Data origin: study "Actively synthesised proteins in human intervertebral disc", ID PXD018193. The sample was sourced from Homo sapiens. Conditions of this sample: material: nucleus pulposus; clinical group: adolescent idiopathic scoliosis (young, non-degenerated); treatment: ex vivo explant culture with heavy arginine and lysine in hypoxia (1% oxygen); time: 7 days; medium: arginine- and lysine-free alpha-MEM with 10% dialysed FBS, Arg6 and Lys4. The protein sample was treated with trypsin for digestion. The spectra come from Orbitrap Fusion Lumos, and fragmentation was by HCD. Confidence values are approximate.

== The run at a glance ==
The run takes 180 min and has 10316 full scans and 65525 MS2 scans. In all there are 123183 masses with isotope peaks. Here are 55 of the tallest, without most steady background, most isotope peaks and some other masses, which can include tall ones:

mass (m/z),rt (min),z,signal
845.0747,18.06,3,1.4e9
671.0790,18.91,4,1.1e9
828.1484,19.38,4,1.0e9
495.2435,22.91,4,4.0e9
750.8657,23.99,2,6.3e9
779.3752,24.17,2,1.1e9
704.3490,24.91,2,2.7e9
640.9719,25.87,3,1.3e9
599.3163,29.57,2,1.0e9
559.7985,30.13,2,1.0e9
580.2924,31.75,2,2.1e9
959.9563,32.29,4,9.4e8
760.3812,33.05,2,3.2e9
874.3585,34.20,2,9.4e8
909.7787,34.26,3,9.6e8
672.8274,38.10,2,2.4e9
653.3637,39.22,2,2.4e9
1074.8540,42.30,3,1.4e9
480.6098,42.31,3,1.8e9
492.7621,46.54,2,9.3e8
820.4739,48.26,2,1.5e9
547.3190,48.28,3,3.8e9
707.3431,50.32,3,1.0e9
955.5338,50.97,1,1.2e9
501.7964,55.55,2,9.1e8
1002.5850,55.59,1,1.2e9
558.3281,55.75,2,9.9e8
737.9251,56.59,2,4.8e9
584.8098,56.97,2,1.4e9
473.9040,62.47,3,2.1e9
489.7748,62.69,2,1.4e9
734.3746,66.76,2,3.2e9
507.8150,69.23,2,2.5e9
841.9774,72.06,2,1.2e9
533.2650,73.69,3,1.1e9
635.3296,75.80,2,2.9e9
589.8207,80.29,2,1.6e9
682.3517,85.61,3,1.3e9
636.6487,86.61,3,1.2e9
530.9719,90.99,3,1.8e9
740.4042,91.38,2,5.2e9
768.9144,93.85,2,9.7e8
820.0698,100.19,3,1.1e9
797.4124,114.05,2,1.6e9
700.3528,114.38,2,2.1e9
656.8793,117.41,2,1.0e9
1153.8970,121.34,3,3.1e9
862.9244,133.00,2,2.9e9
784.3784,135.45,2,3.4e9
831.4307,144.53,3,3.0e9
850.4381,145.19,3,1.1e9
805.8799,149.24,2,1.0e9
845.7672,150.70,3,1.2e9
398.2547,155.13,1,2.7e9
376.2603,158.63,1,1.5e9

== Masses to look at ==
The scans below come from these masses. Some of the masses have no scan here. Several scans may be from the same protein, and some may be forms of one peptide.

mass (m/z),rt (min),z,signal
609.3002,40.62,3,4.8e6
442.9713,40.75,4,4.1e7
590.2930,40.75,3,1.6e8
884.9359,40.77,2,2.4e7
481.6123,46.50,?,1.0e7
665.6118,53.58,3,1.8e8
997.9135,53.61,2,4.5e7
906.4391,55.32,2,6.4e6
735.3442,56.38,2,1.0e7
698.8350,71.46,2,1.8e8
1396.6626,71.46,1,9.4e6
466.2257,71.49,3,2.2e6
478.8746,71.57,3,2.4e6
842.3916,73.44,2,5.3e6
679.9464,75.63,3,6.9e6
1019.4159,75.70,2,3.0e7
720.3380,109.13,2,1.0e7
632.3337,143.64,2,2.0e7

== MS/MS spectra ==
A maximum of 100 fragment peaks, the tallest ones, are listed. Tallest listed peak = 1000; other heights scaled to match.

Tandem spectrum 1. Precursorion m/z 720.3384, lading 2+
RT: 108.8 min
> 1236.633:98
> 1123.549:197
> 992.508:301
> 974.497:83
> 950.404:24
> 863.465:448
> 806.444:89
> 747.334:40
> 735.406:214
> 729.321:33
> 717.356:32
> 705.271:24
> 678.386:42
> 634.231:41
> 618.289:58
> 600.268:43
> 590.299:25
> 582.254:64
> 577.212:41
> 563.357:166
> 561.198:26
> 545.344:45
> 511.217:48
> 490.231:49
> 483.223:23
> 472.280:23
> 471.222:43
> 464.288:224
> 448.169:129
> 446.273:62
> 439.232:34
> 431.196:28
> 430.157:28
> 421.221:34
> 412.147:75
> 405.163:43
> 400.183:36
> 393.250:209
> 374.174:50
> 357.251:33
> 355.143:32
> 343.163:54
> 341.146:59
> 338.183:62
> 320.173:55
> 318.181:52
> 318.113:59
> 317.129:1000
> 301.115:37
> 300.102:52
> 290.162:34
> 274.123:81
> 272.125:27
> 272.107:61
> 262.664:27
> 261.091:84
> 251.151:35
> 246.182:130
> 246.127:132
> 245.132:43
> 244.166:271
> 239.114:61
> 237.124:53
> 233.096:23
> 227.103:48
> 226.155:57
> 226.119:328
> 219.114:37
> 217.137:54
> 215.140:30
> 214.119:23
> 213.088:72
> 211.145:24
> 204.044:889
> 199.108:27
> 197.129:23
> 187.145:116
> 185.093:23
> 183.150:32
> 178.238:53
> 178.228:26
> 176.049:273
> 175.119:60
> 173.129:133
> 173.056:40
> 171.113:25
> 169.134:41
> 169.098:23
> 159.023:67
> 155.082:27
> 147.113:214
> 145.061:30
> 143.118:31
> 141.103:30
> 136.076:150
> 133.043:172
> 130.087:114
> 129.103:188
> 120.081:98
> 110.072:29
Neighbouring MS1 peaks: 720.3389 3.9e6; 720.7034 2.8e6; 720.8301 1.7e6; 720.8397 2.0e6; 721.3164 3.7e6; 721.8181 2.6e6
Explained peaks: 147.113 [y1]; 246.182 [y2]; 393.250 [y3]; 464.288 [y4]; 563.357 [y5]; 678.386 [y6]; 735.406 [y7]; 806.444 [y8]; 863.465 [y9]; 992.508 [y10]; 1123.549 [y11]; 1236.633 [y12]; 204.044 [b1]; 317.129 [b2]; 448.169 [b3]; 577.212 [b4]; 634.231 [b5]; 705.271 [b6]; 129.103 [y1-H2O]; 130.087 [y1-NH3]; 974.497 [y10-H2O]; 430.157 [b3-H2O]; 176.049 [a1]; 143.118 [internal-VA-CO]; 145.061 [internal-GD-CO]; 171.113 [internal-VA]; 173.056 [internal-GD]; 217.137 [internal-LM-CO]; 219.114 [internal-AF]; 233.096 [internal-ME-CO]; 245.132 [internal-LM]; 261.091 [internal-ME]; 272.125 [internal-GDV]; 300.102 [internal-MEG-H2O]; 301.115 [internal-GAGD]; 318.113 [internal-MEG]; 318.181 [internal-VAF]; 343.163 [internal-AGDV]; 374.174 [internal-LME]; 431.196 [internal-LMEG]; 120.081 [imm(F)]; 133.043 [imm(C(cam))]
Ranking:
#1 (carb)-C(cam)LMEGAGDVAFVK (confidence 90%)

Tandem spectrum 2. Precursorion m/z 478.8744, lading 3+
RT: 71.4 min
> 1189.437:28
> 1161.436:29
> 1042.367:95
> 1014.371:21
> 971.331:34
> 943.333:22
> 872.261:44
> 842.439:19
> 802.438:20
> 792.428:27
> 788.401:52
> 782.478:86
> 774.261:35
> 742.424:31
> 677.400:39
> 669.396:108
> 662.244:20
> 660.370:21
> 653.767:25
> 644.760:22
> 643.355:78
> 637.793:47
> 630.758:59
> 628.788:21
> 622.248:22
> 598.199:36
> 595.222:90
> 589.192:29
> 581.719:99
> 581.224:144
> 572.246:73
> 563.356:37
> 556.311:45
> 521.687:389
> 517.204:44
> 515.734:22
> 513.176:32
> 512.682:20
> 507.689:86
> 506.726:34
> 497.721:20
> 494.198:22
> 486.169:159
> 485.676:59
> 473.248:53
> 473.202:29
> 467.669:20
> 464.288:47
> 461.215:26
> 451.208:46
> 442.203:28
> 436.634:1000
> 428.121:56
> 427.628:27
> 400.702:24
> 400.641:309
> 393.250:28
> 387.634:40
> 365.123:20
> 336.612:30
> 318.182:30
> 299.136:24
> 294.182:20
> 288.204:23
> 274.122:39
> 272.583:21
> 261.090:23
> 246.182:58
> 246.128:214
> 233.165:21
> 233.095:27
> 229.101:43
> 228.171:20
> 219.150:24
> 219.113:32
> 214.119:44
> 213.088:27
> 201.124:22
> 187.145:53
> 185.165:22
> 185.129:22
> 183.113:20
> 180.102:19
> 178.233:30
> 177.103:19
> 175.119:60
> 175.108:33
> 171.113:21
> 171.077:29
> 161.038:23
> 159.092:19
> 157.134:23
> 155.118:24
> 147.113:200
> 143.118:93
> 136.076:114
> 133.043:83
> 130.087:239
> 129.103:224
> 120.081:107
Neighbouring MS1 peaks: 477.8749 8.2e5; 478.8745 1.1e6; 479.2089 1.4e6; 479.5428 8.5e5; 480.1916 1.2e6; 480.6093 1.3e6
Against scan 1, this peptide measures about 5.06 Da lighter. The peaks in common include that scan's y1, y2, y3, y4 and y5.
Explained peaks: 147.113 [y1]; 246.182 [y2]; 393.250 [y3]; 464.288 [y4]; 563.356 [y5]; 515.734 [y10(2+)]; 637.793 [y12(2+)]; 274.122 [b2]; 872.261 [b8]; 971.331 [b9]; 1042.367 [b10]; 1189.437 [b11]; 129.103 [y1-H2O]; 130.087 [y1-NH3]; 228.171 [y2-H2O]; 660.370 [y6-H2O]; 506.726 [y10-H2O(2+)]; 572.246 [y11-H2O(2+)]; 628.788 [y12-H2O(2+)]; 133.043 [a1]; 246.128 [a2]; 943.333 [a9]; 1014.371 [a10]; 1161.436 [a11]; 473.202 [prec-NH3(3+)]; 318.182 [internal-VAF]; 120.081 [imm(F)]
Ranking:
#1 C(cam)LMEGAGDVAFVK plus a calcium ion in place of two protons (+37.947 Da), site not determined (confidence 90%)

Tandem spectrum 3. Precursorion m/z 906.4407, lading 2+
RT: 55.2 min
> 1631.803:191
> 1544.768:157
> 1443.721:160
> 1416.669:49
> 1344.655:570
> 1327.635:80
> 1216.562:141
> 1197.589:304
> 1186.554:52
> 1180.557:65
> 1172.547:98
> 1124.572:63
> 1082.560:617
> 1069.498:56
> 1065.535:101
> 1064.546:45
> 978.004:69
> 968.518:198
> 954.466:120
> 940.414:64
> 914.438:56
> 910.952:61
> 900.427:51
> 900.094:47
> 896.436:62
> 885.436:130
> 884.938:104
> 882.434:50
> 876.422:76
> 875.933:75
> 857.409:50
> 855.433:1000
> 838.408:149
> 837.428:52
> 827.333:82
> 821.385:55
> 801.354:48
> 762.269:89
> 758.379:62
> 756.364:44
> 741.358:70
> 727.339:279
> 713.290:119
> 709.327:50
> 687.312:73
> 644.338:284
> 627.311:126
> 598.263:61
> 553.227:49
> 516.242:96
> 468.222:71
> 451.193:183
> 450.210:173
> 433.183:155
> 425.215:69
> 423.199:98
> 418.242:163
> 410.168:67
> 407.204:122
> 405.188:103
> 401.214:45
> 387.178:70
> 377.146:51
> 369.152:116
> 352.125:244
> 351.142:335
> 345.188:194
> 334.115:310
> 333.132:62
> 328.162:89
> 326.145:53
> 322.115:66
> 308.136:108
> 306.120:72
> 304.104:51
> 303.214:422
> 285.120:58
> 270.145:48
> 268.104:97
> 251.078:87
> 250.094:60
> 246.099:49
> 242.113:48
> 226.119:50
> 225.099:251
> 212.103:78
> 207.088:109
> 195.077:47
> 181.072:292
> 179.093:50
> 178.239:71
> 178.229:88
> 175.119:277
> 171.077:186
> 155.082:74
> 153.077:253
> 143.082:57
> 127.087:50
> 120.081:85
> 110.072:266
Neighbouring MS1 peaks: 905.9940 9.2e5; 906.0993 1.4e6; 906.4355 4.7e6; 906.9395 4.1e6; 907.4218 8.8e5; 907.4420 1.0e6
Explained peaks: 303.214 [y2]; 418.242 [y3]; 644.338 [y5]; 758.379 [y6]; 855.433 [y7]; 968.518 [y8]; 1082.560 [y9]; 1197.589 [y10]; 1344.655 [y11]; 1443.721 [y12]; 1544.768 [y13]; 1631.803 [y14]; 181.072 [b1]; 268.104 [b2]; 369.152 [b3]; 468.222 [b4]; 401.214 [y3-NH3]; 627.311 [y5-NH3]; 741.358 [y6-NH3]; 837.428 [y7-H2O]; 838.408 [y7-NH3]; 1064.546 [y9-H2O]; 1065.535 [y9-NH3]; 1180.557 [y10-NH3]; 1327.635 [y11-NH3]; 250.094 [b2-H2O]; 351.142 [b3-H2O]; 450.210 [b4-H2O]; 827.333 [b7-NH3]; 940.414 [b8-NH3]; 153.077 [a1]; 212.103 [internal-PN]; 377.146 [internal-FDN]; 553.227 [internal-PNPED]; 709.327 [internal-PNPEDR]; 110.072 [imm(H)]; 120.081 [imm(F)]
Ranking:
#1 (carb)-HSTVFDNLPNPEDRK (confidence 90%)

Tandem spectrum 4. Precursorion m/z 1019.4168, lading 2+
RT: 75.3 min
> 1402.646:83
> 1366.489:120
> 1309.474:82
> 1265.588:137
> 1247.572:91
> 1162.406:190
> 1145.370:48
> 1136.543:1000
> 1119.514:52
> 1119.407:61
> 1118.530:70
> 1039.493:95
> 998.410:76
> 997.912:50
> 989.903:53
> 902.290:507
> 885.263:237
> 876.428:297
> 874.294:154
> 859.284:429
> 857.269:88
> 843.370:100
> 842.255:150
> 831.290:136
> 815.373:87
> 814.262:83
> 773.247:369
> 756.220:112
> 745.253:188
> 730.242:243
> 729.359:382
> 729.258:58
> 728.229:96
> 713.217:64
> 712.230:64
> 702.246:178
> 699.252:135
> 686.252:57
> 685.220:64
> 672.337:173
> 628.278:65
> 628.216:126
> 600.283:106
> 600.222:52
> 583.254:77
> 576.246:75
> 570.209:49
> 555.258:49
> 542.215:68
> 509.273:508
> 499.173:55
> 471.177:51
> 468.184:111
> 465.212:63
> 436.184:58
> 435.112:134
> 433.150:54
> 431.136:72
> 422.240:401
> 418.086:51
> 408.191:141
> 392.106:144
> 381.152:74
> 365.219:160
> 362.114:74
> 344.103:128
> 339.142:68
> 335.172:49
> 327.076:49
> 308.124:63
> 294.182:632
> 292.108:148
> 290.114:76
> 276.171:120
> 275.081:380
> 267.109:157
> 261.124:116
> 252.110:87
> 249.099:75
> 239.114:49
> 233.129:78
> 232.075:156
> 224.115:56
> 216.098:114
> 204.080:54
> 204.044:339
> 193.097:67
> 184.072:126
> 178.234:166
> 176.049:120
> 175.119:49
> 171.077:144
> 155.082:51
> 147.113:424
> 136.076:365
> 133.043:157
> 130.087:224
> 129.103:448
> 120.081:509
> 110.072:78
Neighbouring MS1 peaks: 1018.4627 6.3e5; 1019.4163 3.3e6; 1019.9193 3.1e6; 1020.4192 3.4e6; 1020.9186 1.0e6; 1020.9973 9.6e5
Explained peaks: 147.113 [y1]; 294.182 [y2]; 365.219 [y3]; 422.240 [y4]; 509.273 [y5]; 672.337 [y6]; 729.359 [y7]; 876.428 [y8]; 1039.493 [y9]; 1136.543 [y10]; 1265.588 [y11]; 1402.646 [y12]; 204.044 [b1]; 275.081 [b2]; 435.112 [b3]; 773.247 [b6]; 902.290 [b7]; 1162.406 [b9]; 1309.474 [b10]; 1366.489 [b11]; 129.103 [y1-H2O]; 130.087 [y1-NH3]; 276.171 [y2-H2O]; 1118.530 [y10-H2O]; 1119.514 [y10-NH3]; 1247.572 [y11-H2O]; 756.220 [b6-NH3]; 885.263 [b7-NH3]; 1145.370 [b9-NH3]; 176.049 [a1]; 745.253 [a6]; 874.294 [a7]; 204.080 [internal-AC(cam)-CO]; 216.098 [internal-SGA]; 224.115 [internal-NH-CO]; 232.075 [internal-AC(cam)]; 233.129 [internal-PY-CO]; 239.114 [internal-HE-CO]; 249.099 [internal-HE-H2O]; 252.110 [internal-NH]; 261.124 [internal-PY]; 267.109 [internal-HE]; 290.114 [internal-GYS-H2O]; 308.124 [internal-GYS]; 339.142 [internal-SNH]; 344.103 [internal-C(cam)SN-H2O]; 362.114 [internal-C(cam)SN]; 381.152 [internal-NHE]; 408.191 [internal-PYF]; 433.150 [internal-AC(cam)SN]; 465.212 [internal-PYFG]; 468.184 [internal-SNHE]; 499.173 [internal-C(cam)SNH]; 628.278 [internal-PYFGY]; 110.072 [imm(H)]; 120.081 [imm(F)]; 133.043 [imm(C(cam))]; 136.076 [imm(Y)]
Ranking:
#1 (carb)-C(cam)AC(cam)SNHEPYFGYSGAFK (confidence 90%)

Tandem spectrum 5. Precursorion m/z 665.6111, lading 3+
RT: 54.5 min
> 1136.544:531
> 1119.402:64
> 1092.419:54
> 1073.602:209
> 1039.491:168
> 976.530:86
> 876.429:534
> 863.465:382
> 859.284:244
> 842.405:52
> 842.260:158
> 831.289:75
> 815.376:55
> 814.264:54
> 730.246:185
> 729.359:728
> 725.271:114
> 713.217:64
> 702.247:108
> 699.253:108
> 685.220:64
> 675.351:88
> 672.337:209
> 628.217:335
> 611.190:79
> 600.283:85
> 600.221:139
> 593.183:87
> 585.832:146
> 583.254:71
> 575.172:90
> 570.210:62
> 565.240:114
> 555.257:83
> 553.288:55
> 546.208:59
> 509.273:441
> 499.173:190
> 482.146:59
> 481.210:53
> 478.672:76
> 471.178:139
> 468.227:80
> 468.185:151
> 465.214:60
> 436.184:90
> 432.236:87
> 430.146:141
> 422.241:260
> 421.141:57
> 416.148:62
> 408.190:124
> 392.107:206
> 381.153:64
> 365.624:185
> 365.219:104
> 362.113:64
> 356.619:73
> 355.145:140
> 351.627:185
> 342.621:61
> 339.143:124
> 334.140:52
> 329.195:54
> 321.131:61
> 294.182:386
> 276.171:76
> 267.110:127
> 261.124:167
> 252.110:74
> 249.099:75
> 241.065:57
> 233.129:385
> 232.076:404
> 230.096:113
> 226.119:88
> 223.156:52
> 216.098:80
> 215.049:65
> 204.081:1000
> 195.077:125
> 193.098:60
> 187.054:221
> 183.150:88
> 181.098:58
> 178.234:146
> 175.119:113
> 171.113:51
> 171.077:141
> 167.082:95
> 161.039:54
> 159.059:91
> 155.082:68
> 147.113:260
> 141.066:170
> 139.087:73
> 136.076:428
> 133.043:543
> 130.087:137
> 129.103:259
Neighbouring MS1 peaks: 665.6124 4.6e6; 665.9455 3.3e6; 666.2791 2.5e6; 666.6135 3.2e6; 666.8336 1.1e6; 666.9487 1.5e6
Against scan 4, this peptide measures about 43.01 Da lighter. Recurring here: scan 4's y3, y4, y5, y6, y7, y8, y9 and y10. Shifted by that mass: that scan's b2 to 232.076, b3 to 392.107, b6 to 730.246, b7 to 859.284, b9 to 1119.402.
Explained peaks: 147.113 [y1]; 294.182 [y2]; 365.219 [y3]; 422.241 [y4]; 509.273 [y5]; 672.337 [y6]; 729.359 [y7]; 876.429 [y8]; 1039.491 [y9]; 1136.544 [y10]; 232.076 [b2]; 392.107 [b3]; 593.183 [b5]; 730.246 [b6]; 365.624 [b6(2+)]; 859.284 [b7]; 430.146 [b7(2+)]; 478.672 [b8(2+)]; 1119.402 [b9]; 129.103 [y1-H2O]; 130.087 [y1-NH3]; 276.171 [y2-H2O]; 575.172 [b5-H2O]; 713.217 [b6-NH3]; 356.619 [b6-H2O(2+)]; 842.260 [b7-NH3]; 421.141 [b7-H2O(2+)]; 133.043 [a1]; 204.081 [a2]; 702.247 [a6]; 831.289 [a7]; 216.098 [internal-SGA]; 233.129 [internal-PY-CO]; 249.099 [internal-HE-H2O]; 252.110 [internal-NH]; 261.124 [internal-PY]; 267.110 [internal-HE]; 321.131 [internal-SNH-H2O]; 339.143 [internal-SNH]; 362.113 [internal-C(cam)SN]; 381.153 [internal-NHE]; 408.190 [internal-PYF]; 465.214 [internal-PYFG]; 468.185 [internal-SNHE]; 499.173 [internal-C(cam)SNH]; 136.076 [imm(Y)]
Ranking:
#1 C(cam)AC(cam)SNHEPYFGYSGAFK (confidence 99%)

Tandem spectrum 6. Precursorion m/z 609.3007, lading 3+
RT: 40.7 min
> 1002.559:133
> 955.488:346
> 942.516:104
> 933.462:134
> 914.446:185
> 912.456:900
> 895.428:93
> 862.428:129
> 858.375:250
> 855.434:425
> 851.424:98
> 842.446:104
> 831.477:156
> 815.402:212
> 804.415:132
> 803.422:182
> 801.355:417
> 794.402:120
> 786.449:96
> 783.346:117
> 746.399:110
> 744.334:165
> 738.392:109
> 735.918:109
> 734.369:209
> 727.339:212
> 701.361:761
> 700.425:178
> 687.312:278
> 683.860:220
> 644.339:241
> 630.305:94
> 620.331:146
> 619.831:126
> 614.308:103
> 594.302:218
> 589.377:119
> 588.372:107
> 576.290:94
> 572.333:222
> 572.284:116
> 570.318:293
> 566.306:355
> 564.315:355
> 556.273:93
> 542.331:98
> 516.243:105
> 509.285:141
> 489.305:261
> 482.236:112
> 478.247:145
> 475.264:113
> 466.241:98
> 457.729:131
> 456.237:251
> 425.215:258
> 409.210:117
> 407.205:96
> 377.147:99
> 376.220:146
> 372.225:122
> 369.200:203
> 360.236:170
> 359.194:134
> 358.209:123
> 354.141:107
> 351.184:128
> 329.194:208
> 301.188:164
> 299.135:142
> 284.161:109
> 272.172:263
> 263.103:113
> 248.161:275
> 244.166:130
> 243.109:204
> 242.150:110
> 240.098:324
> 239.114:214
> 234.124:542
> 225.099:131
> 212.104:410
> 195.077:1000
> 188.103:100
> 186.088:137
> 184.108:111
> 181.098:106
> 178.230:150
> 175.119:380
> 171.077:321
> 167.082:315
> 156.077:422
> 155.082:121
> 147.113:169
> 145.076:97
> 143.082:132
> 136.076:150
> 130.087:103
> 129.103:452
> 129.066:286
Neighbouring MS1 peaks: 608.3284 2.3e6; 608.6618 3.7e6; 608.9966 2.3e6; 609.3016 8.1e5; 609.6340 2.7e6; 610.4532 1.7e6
Explained peaks: 147.113 [y1]; 475.264 [y3]; 701.361 [y5]; 351.184 [y5(2+)]; 815.402 [y6]; 912.456 [y7]; 225.099 [b2]; 425.215 [b4]; 572.284 [b5]; 687.312 [b6]; 801.355 [b7]; 914.446 [b8]; 129.103 [y1-H2O]; 130.087 [y1-NH3]; 895.428 [y7-NH3]; 407.205 [b4-H2O]; 783.346 [b7-H2O]; 377.147 [internal-FDN]
Ranking:
#1 HSTVFDNLPNPED(cam)RK (confidence 35%)

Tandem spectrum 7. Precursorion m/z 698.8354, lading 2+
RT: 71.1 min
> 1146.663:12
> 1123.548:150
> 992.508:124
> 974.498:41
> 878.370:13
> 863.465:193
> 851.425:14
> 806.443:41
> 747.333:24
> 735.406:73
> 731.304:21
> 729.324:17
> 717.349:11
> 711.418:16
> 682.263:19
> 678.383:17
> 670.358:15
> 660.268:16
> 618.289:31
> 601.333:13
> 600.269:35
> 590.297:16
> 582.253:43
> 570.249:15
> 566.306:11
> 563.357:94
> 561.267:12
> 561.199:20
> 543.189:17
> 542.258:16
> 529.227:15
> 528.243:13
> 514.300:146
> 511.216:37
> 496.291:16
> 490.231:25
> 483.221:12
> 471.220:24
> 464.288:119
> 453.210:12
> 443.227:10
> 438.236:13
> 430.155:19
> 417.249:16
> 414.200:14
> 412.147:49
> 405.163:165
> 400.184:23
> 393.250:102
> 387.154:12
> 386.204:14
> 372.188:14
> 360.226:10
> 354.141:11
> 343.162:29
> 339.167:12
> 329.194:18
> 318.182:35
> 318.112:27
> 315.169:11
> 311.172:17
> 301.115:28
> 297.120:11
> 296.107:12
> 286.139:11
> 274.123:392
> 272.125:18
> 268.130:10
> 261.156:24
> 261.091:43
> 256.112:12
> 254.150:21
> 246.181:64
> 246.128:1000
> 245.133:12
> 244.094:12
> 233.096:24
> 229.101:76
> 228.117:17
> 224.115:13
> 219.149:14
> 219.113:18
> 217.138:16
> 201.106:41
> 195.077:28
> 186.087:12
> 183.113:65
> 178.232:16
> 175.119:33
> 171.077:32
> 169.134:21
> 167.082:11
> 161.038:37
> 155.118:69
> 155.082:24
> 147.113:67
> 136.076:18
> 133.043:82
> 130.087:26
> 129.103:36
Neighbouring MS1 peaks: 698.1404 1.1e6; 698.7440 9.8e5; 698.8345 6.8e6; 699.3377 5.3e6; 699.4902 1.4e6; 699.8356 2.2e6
Compared with scan 2, this peptide measures about 37.95 Da lighter. Shared peaks include scan 2's b2, y1, y2, y3, y4 and y5.
Explained peaks: 147.113 [y1]; 246.181 [y2]; 393.250 [y3]; 464.288 [y4]; 563.357 [y5]; 678.383 [y6]; 735.406 [y7]; 806.443 [y8]; 863.465 [y9]; 992.508 [y10]; 1123.548 [y11]; 274.123 [b2]; 405.163 [b3]; 129.103 [y1-H2O]; 130.087 [y1-NH3]; 974.498 [y10-H2O]; 256.112 [b2-H2O]; 387.154 [b3-H2O]; 133.043 [a1]; 246.128 [a2]; 186.087 [internal-GAG]; 217.138 [internal-LM-CO]; 219.113 [internal-AF]; 233.096 [internal-ME-CO]; 244.094 [internal-AGD]; 245.133 [internal-LM]; 261.091 [internal-ME]; 272.125 [internal-GDV]; 286.139 [internal-DVA]; 301.115 [internal-GAGD]; 318.112 [internal-MEG]; 318.182 [internal-VAF]; 343.162 [internal-AGDV]; 417.249 [internal-VAFV]
Ranking:
#1 C(cam)LMEGAGDVAFVK (confidence 99%)

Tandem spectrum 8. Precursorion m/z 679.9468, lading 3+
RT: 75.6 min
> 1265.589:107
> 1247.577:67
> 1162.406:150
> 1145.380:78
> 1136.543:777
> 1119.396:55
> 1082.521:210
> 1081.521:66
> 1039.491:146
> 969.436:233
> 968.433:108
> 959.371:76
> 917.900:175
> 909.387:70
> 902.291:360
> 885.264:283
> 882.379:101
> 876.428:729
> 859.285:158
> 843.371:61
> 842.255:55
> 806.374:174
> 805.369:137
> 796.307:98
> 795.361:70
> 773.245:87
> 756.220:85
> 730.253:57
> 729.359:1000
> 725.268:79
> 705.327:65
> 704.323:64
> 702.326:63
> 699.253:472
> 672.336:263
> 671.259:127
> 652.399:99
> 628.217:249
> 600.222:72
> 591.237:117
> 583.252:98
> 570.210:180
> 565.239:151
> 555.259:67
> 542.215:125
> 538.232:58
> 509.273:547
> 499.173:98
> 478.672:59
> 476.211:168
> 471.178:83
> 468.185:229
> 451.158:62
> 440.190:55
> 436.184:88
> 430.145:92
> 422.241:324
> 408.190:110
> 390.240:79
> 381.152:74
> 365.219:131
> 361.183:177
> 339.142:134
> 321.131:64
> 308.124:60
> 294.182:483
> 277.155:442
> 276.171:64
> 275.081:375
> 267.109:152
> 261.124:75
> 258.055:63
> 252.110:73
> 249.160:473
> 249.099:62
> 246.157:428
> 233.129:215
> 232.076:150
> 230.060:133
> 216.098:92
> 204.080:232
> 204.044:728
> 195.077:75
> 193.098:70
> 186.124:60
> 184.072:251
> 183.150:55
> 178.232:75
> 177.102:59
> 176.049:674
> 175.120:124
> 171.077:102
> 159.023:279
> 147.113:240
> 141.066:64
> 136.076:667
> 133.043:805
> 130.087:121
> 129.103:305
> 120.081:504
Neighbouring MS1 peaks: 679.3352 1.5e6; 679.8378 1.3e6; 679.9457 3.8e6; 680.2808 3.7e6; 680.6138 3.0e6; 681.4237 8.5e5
The same neutral mass as scan 4, in a different charge state and at about the same time. The peaks in common include scan 4's y4, y5, y6, y7, y8, y9, y10 and y11.
Explained peaks: 147.113 [y1]; 294.182 [y2]; 365.219 [y3]; 422.241 [y4]; 509.273 [y5]; 672.336 [y6]; 729.359 [y7]; 876.428 [y8]; 1039.491 [y9]; 1136.543 [y10]; 1265.589 [y11]; 882.379 [y15(2+)]; 917.900 [y16(2+)]; 204.044 [b1]; 275.081 [b2]; 773.245 [b6]; 902.291 [b7]; 1162.406 [b9]; 129.103 [y1-H2O]; 130.087 [y1-NH3]; 276.171 [y2-H2O]; 277.155 [y2-NH3]; 1247.577 [y11-H2O]; 909.387 [y16-NH3(2+)]; 756.220 [b6-NH3]; 885.264 [b7-NH3]; 1145.380 [b9-NH3]; 176.049 [a1]; 204.080 [internal-AC(cam)-CO]; 216.098 [internal-SGA]; 232.076 [internal-AC(cam)]; 233.129 [internal-PY-CO]; 249.099 [internal-HE-H2O]; 252.110 [internal-NH]; 261.124 [internal-PY]; 267.109 [internal-HE]; 308.124 [internal-GYS]; 321.131 [internal-SNH-H2O]; 339.142 [internal-SNH]; 381.152 [internal-NHE]; 408.190 [internal-PYF]; 468.185 [internal-SNHE]; 499.173 [internal-C(cam)SNH]; 120.081 [imm(F)]; 133.043 [imm(C(cam))]; 136.076 [imm(Y)]
Ranking:
#1 (carb)-C(cam)AC(cam)SNHEPYFGYSGAFK (confidence 90%)

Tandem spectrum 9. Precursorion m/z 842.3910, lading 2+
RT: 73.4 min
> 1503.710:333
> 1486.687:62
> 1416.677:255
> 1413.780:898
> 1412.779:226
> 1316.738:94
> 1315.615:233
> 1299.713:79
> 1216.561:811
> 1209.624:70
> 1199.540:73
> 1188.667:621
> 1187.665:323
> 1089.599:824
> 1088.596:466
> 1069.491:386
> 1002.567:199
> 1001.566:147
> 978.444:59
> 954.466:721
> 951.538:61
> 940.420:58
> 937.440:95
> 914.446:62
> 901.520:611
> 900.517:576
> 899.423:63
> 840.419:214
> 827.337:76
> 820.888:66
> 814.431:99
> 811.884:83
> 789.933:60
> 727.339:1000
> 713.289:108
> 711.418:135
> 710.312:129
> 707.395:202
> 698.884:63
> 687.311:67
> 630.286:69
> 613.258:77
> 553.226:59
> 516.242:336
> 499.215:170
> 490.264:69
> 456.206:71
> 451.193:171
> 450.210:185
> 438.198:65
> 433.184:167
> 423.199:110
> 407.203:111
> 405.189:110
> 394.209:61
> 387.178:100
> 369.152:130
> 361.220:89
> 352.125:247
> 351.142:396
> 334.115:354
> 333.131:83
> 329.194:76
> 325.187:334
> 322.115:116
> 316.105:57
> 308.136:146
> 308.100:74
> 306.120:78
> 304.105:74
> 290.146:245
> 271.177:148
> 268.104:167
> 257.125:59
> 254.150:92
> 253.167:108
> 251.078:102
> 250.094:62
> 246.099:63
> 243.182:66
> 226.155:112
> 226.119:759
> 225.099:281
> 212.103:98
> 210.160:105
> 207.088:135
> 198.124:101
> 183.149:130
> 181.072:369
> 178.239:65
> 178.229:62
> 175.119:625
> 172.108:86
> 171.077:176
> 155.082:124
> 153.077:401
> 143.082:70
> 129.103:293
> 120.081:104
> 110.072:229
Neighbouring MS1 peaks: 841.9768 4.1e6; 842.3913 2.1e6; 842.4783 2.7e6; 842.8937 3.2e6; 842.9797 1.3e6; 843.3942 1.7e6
Against scan 3, this peptide measures about 128.10 Da lighter. Shared peaks include scan 3's b1, b2 and b3. Shifted by that mass: that scan's y2 to 175.119 (y1 here), y3 to 290.146 (y2 here), y5 to 516.242 (y4 here), y6 to 630.286 (y5 here), y7 to 727.339 (y6 here).
Explained peaks: 175.119 [y1]; 290.146 [y2]; 516.242 [y4]; 630.286 [y5]; 727.339 [y6]; 840.419 [y7]; 954.466 [y8]; 1069.491 [y9]; 1216.561 [y10]; 1416.677 [y12]; 1503.710 [y13]; 181.072 [b1]; 268.104 [b2]; 369.152 [b3]; 499.215 [y4-NH3]; 613.258 [y5-NH3]; 710.312 [y6-NH3]; 937.440 [y8-NH3]; 1199.540 [y10-NH3]; 1486.687 [y13-NH3]; 250.094 [b2-H2O]; 351.142 [b3-H2O]; 450.210 [b4-H2O]; 827.337 [b7-NH3]; 940.420 [b8-NH3]; 153.077 [a1]; 325.187 [internal-NLP]; 438.198 [internal-PNPE]; 553.226 [internal-PNPED]; 110.072 [imm(H)]; 120.081 [imm(F)]
Ranking:
#1 (carb)-HSTVFDNLPNPEDR (confidence 90%)

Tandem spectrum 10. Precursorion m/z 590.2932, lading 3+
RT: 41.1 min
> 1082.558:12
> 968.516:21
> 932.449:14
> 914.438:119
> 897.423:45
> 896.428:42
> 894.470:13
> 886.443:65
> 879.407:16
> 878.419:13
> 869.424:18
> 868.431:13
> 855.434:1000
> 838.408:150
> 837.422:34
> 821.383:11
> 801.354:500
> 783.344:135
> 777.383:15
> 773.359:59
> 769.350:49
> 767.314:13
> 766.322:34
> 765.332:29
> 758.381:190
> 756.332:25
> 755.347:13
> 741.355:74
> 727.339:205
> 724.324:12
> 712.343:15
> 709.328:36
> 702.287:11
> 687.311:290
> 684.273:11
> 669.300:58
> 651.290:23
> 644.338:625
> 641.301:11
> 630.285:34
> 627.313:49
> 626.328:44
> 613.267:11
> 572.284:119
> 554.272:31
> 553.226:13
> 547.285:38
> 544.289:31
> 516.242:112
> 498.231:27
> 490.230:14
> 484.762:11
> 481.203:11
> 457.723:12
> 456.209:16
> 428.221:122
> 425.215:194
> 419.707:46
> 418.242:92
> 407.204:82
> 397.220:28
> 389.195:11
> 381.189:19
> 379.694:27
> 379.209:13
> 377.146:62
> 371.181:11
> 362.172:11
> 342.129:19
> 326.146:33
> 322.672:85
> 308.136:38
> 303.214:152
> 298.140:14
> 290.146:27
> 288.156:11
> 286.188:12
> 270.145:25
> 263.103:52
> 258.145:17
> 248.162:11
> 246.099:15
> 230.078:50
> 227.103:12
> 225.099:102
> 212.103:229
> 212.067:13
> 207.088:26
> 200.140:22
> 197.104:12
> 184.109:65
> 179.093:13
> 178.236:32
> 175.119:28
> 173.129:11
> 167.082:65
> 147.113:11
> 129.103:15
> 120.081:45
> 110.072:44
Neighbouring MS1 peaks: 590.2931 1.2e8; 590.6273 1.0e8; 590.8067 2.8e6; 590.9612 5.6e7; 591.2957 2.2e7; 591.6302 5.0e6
Compared with scan 3, the neutral mass is about 43.01 Da lighter. Recurring here: scan 3's y2, y3, y5, y6, y7, y8 and y9. Shifted by that mass: scan 3's b2 to 225.099, b3 to 326.146, b4 to 425.215.
Explained peaks: 147.113 [y1]; 303.214 [y2]; 418.242 [y3]; 547.285 [y4]; 644.338 [y5]; 322.672 [y5(2+)]; 758.381 [y6]; 379.694 [y6(2+)]; 855.434 [y7]; 428.221 [y7(2+)]; 968.516 [y8]; 484.762 [y8(2+)]; 1082.558 [y9]; 225.099 [b2]; 326.146 [b3]; 425.215 [b4]; 572.284 [b5]; 687.311 [b6]; 801.354 [b7]; 914.438 [b8]; 457.723 [b8(2+)]; 129.103 [y1-H2O]; 286.188 [y2-NH3]; 626.328 [y5-H2O]; 627.313 [y5-NH3]; 741.355 [y6-NH3]; 371.181 [y6-NH3(2+)]; 837.422 [y7-H2O]; 838.408 [y7-NH3]; 419.707 [y7-NH3(2+)]; 207.088 [b2-H2O]; 308.136 [b3-H2O]; 407.204 [b4-H2O]; 554.272 [b5-H2O]; 669.300 [b6-H2O]; 783.344 [b7-H2O]; 896.428 [b8-H2O]; 197.104 [a2]; 397.220 [a4]; 544.289 [a5]; 773.359 [a7]; 886.443 [a8]; 184.109 [internal-PN-CO]; 212.103 [internal-PN]; 227.103 [internal-PE]; 230.078 [internal-DN]; 263.103 [internal-FD]; 270.145 [internal-STV-H2O]; 288.156 [internal-STV]; 342.129 [internal-PED]; 362.172 [internal-VFD]; 377.146 [internal-FDN]; 490.230 [internal-FDNL]; 498.231 [internal-PEDR]; 553.226 [internal-PNPED]; 709.328 [internal-PNPEDR]; 110.072 [imm(H)]; 120.081 [imm(F)]
Ranking:
#1 HSTVFDNLPNPEDRK (confidence 99%)

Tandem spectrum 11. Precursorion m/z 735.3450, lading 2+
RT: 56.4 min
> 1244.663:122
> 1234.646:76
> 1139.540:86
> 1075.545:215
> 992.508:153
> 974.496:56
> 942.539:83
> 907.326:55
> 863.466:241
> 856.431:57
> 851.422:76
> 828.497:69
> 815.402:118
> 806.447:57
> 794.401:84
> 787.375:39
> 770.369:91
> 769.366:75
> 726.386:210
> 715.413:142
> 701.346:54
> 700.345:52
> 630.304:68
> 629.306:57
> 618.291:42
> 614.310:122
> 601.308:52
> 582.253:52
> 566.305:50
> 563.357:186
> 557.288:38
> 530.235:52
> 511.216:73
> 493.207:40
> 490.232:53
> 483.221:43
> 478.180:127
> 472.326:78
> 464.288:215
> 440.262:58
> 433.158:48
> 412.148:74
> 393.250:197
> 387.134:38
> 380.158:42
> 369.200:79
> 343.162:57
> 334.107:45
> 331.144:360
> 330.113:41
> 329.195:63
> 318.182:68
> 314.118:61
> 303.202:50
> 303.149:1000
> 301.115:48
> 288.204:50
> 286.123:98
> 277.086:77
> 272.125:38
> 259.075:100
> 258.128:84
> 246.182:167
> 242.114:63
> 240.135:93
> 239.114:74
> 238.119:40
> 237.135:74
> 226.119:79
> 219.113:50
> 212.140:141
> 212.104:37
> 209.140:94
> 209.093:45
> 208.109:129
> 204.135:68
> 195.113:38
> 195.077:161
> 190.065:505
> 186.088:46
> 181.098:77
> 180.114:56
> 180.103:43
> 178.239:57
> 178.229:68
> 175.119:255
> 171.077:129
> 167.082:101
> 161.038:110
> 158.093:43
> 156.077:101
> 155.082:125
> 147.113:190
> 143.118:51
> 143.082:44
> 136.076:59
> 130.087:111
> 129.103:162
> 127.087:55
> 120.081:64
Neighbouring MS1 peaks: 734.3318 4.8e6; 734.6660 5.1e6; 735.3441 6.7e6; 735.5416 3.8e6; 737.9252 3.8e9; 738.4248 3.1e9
Relative to scan 7, the neutral mass is about 73.02 Da heavier. Recurring here: scan 7's y1, y2, y3, y4, y5, y8, y9 and y10. Shifted by that mass: scan 7's b3 to 478.180.
Explained peaks: 147.113 [y1]; 246.182 [y2]; 393.250 [y3]; 464.288 [y4]; 563.357 [y5]; 806.447 [y8]; 863.466 [y9]; 992.508 [y10]; 1139.540 [y11]; 331.144 [b2]; 478.180 [b3]; 907.326 [b8]; 129.103 [y1-H2O]; 130.087 [y1-NH3]; 974.496 [y10-H2O]; 1075.545 [y11-CH4SO]; 190.065 [a1]; 303.149 [a2]; 186.088 [internal-GAG]; 272.125 [internal-GDV]; 301.115 [internal-GAGD]; 318.182 [internal-VAF]; 334.107 [internal-M(ox)EG]; 343.162 [internal-AGDV]; 120.081 [imm(F)]
Ranking:
#1 (cam)-C(cam)LM(ox)EGAGDVAFVK (confidence 65%)

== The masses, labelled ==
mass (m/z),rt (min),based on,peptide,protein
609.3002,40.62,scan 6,HSTVFDNLPNPED(cam)RK (only a guess),"TF of Bos taurus, a contaminant, if the peptide is right"
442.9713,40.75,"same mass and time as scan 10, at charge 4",HSTVFDNLPNPEDRK,"TF of Bos taurus, a contaminant"
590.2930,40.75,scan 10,HSTVFDNLPNPEDRK,"TF of Bos taurus, a contaminant"
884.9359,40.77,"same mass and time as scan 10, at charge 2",HSTVFDNLPNPEDRK,"TF of Bos taurus, a contaminant"
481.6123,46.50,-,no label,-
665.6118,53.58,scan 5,C(cam)AC(cam)SNHEPYFGYSGAFK,"TF of Bos taurus, a contaminant"
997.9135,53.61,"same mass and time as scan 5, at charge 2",C(cam)AC(cam)SNHEPYFGYSGAFK,"TF of Bos taurus, a contaminant"
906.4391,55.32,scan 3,(carb)-HSTVFDNLPNPEDRK,"TF of Bos taurus, a contaminant"
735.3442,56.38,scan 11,(cam)-C(cam)LM(ox)EGAGDVAFVK (uncertain),"TF of Bos taurus, a contaminant, if the peptide is right"
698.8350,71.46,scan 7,C(cam)LMEGAGDVAFVK,"TF of Bos taurus, a contaminant"
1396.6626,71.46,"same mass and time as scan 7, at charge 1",C(cam)LMEGAGDVAFVK,"TF of Bos taurus, a contaminant"
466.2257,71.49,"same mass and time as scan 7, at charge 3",C(cam)LMEGAGDVAFVK,"TF of Bos taurus, a contaminant"
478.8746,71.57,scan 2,C(cam)LMEGAGDVAFVK with a calcium ion in place of two protons (+37.947 Da) (unlocalised),"TF of Bos taurus, a contaminant"
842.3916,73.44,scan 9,(carb)-HSTVFDNLPNPEDR,"TF of Bos taurus, a contaminant"
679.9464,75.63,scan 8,(carb)-C(cam)AC(cam)SNHEPYFGYSGAFK,"TF of Bos taurus, a contaminant"
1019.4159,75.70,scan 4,(carb)-C(cam)AC(cam)SNHEPYFGYSGAFK,"TF of Bos taurus, a contaminant"
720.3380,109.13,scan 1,(carb)-C(cam)LMEGAGDVAFVK,"TF of Bos taurus, a contaminant"
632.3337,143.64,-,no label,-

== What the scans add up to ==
- Scans 1, 2, 3, 4, 5, 7, 8, 9 and 10: 4 peptides of Serotransferrin (TF, Q29443, Bos taurus), a common contaminant. These scans cover residues 200-244 of its 704 residues. Scans 6 and 11 may belong here too.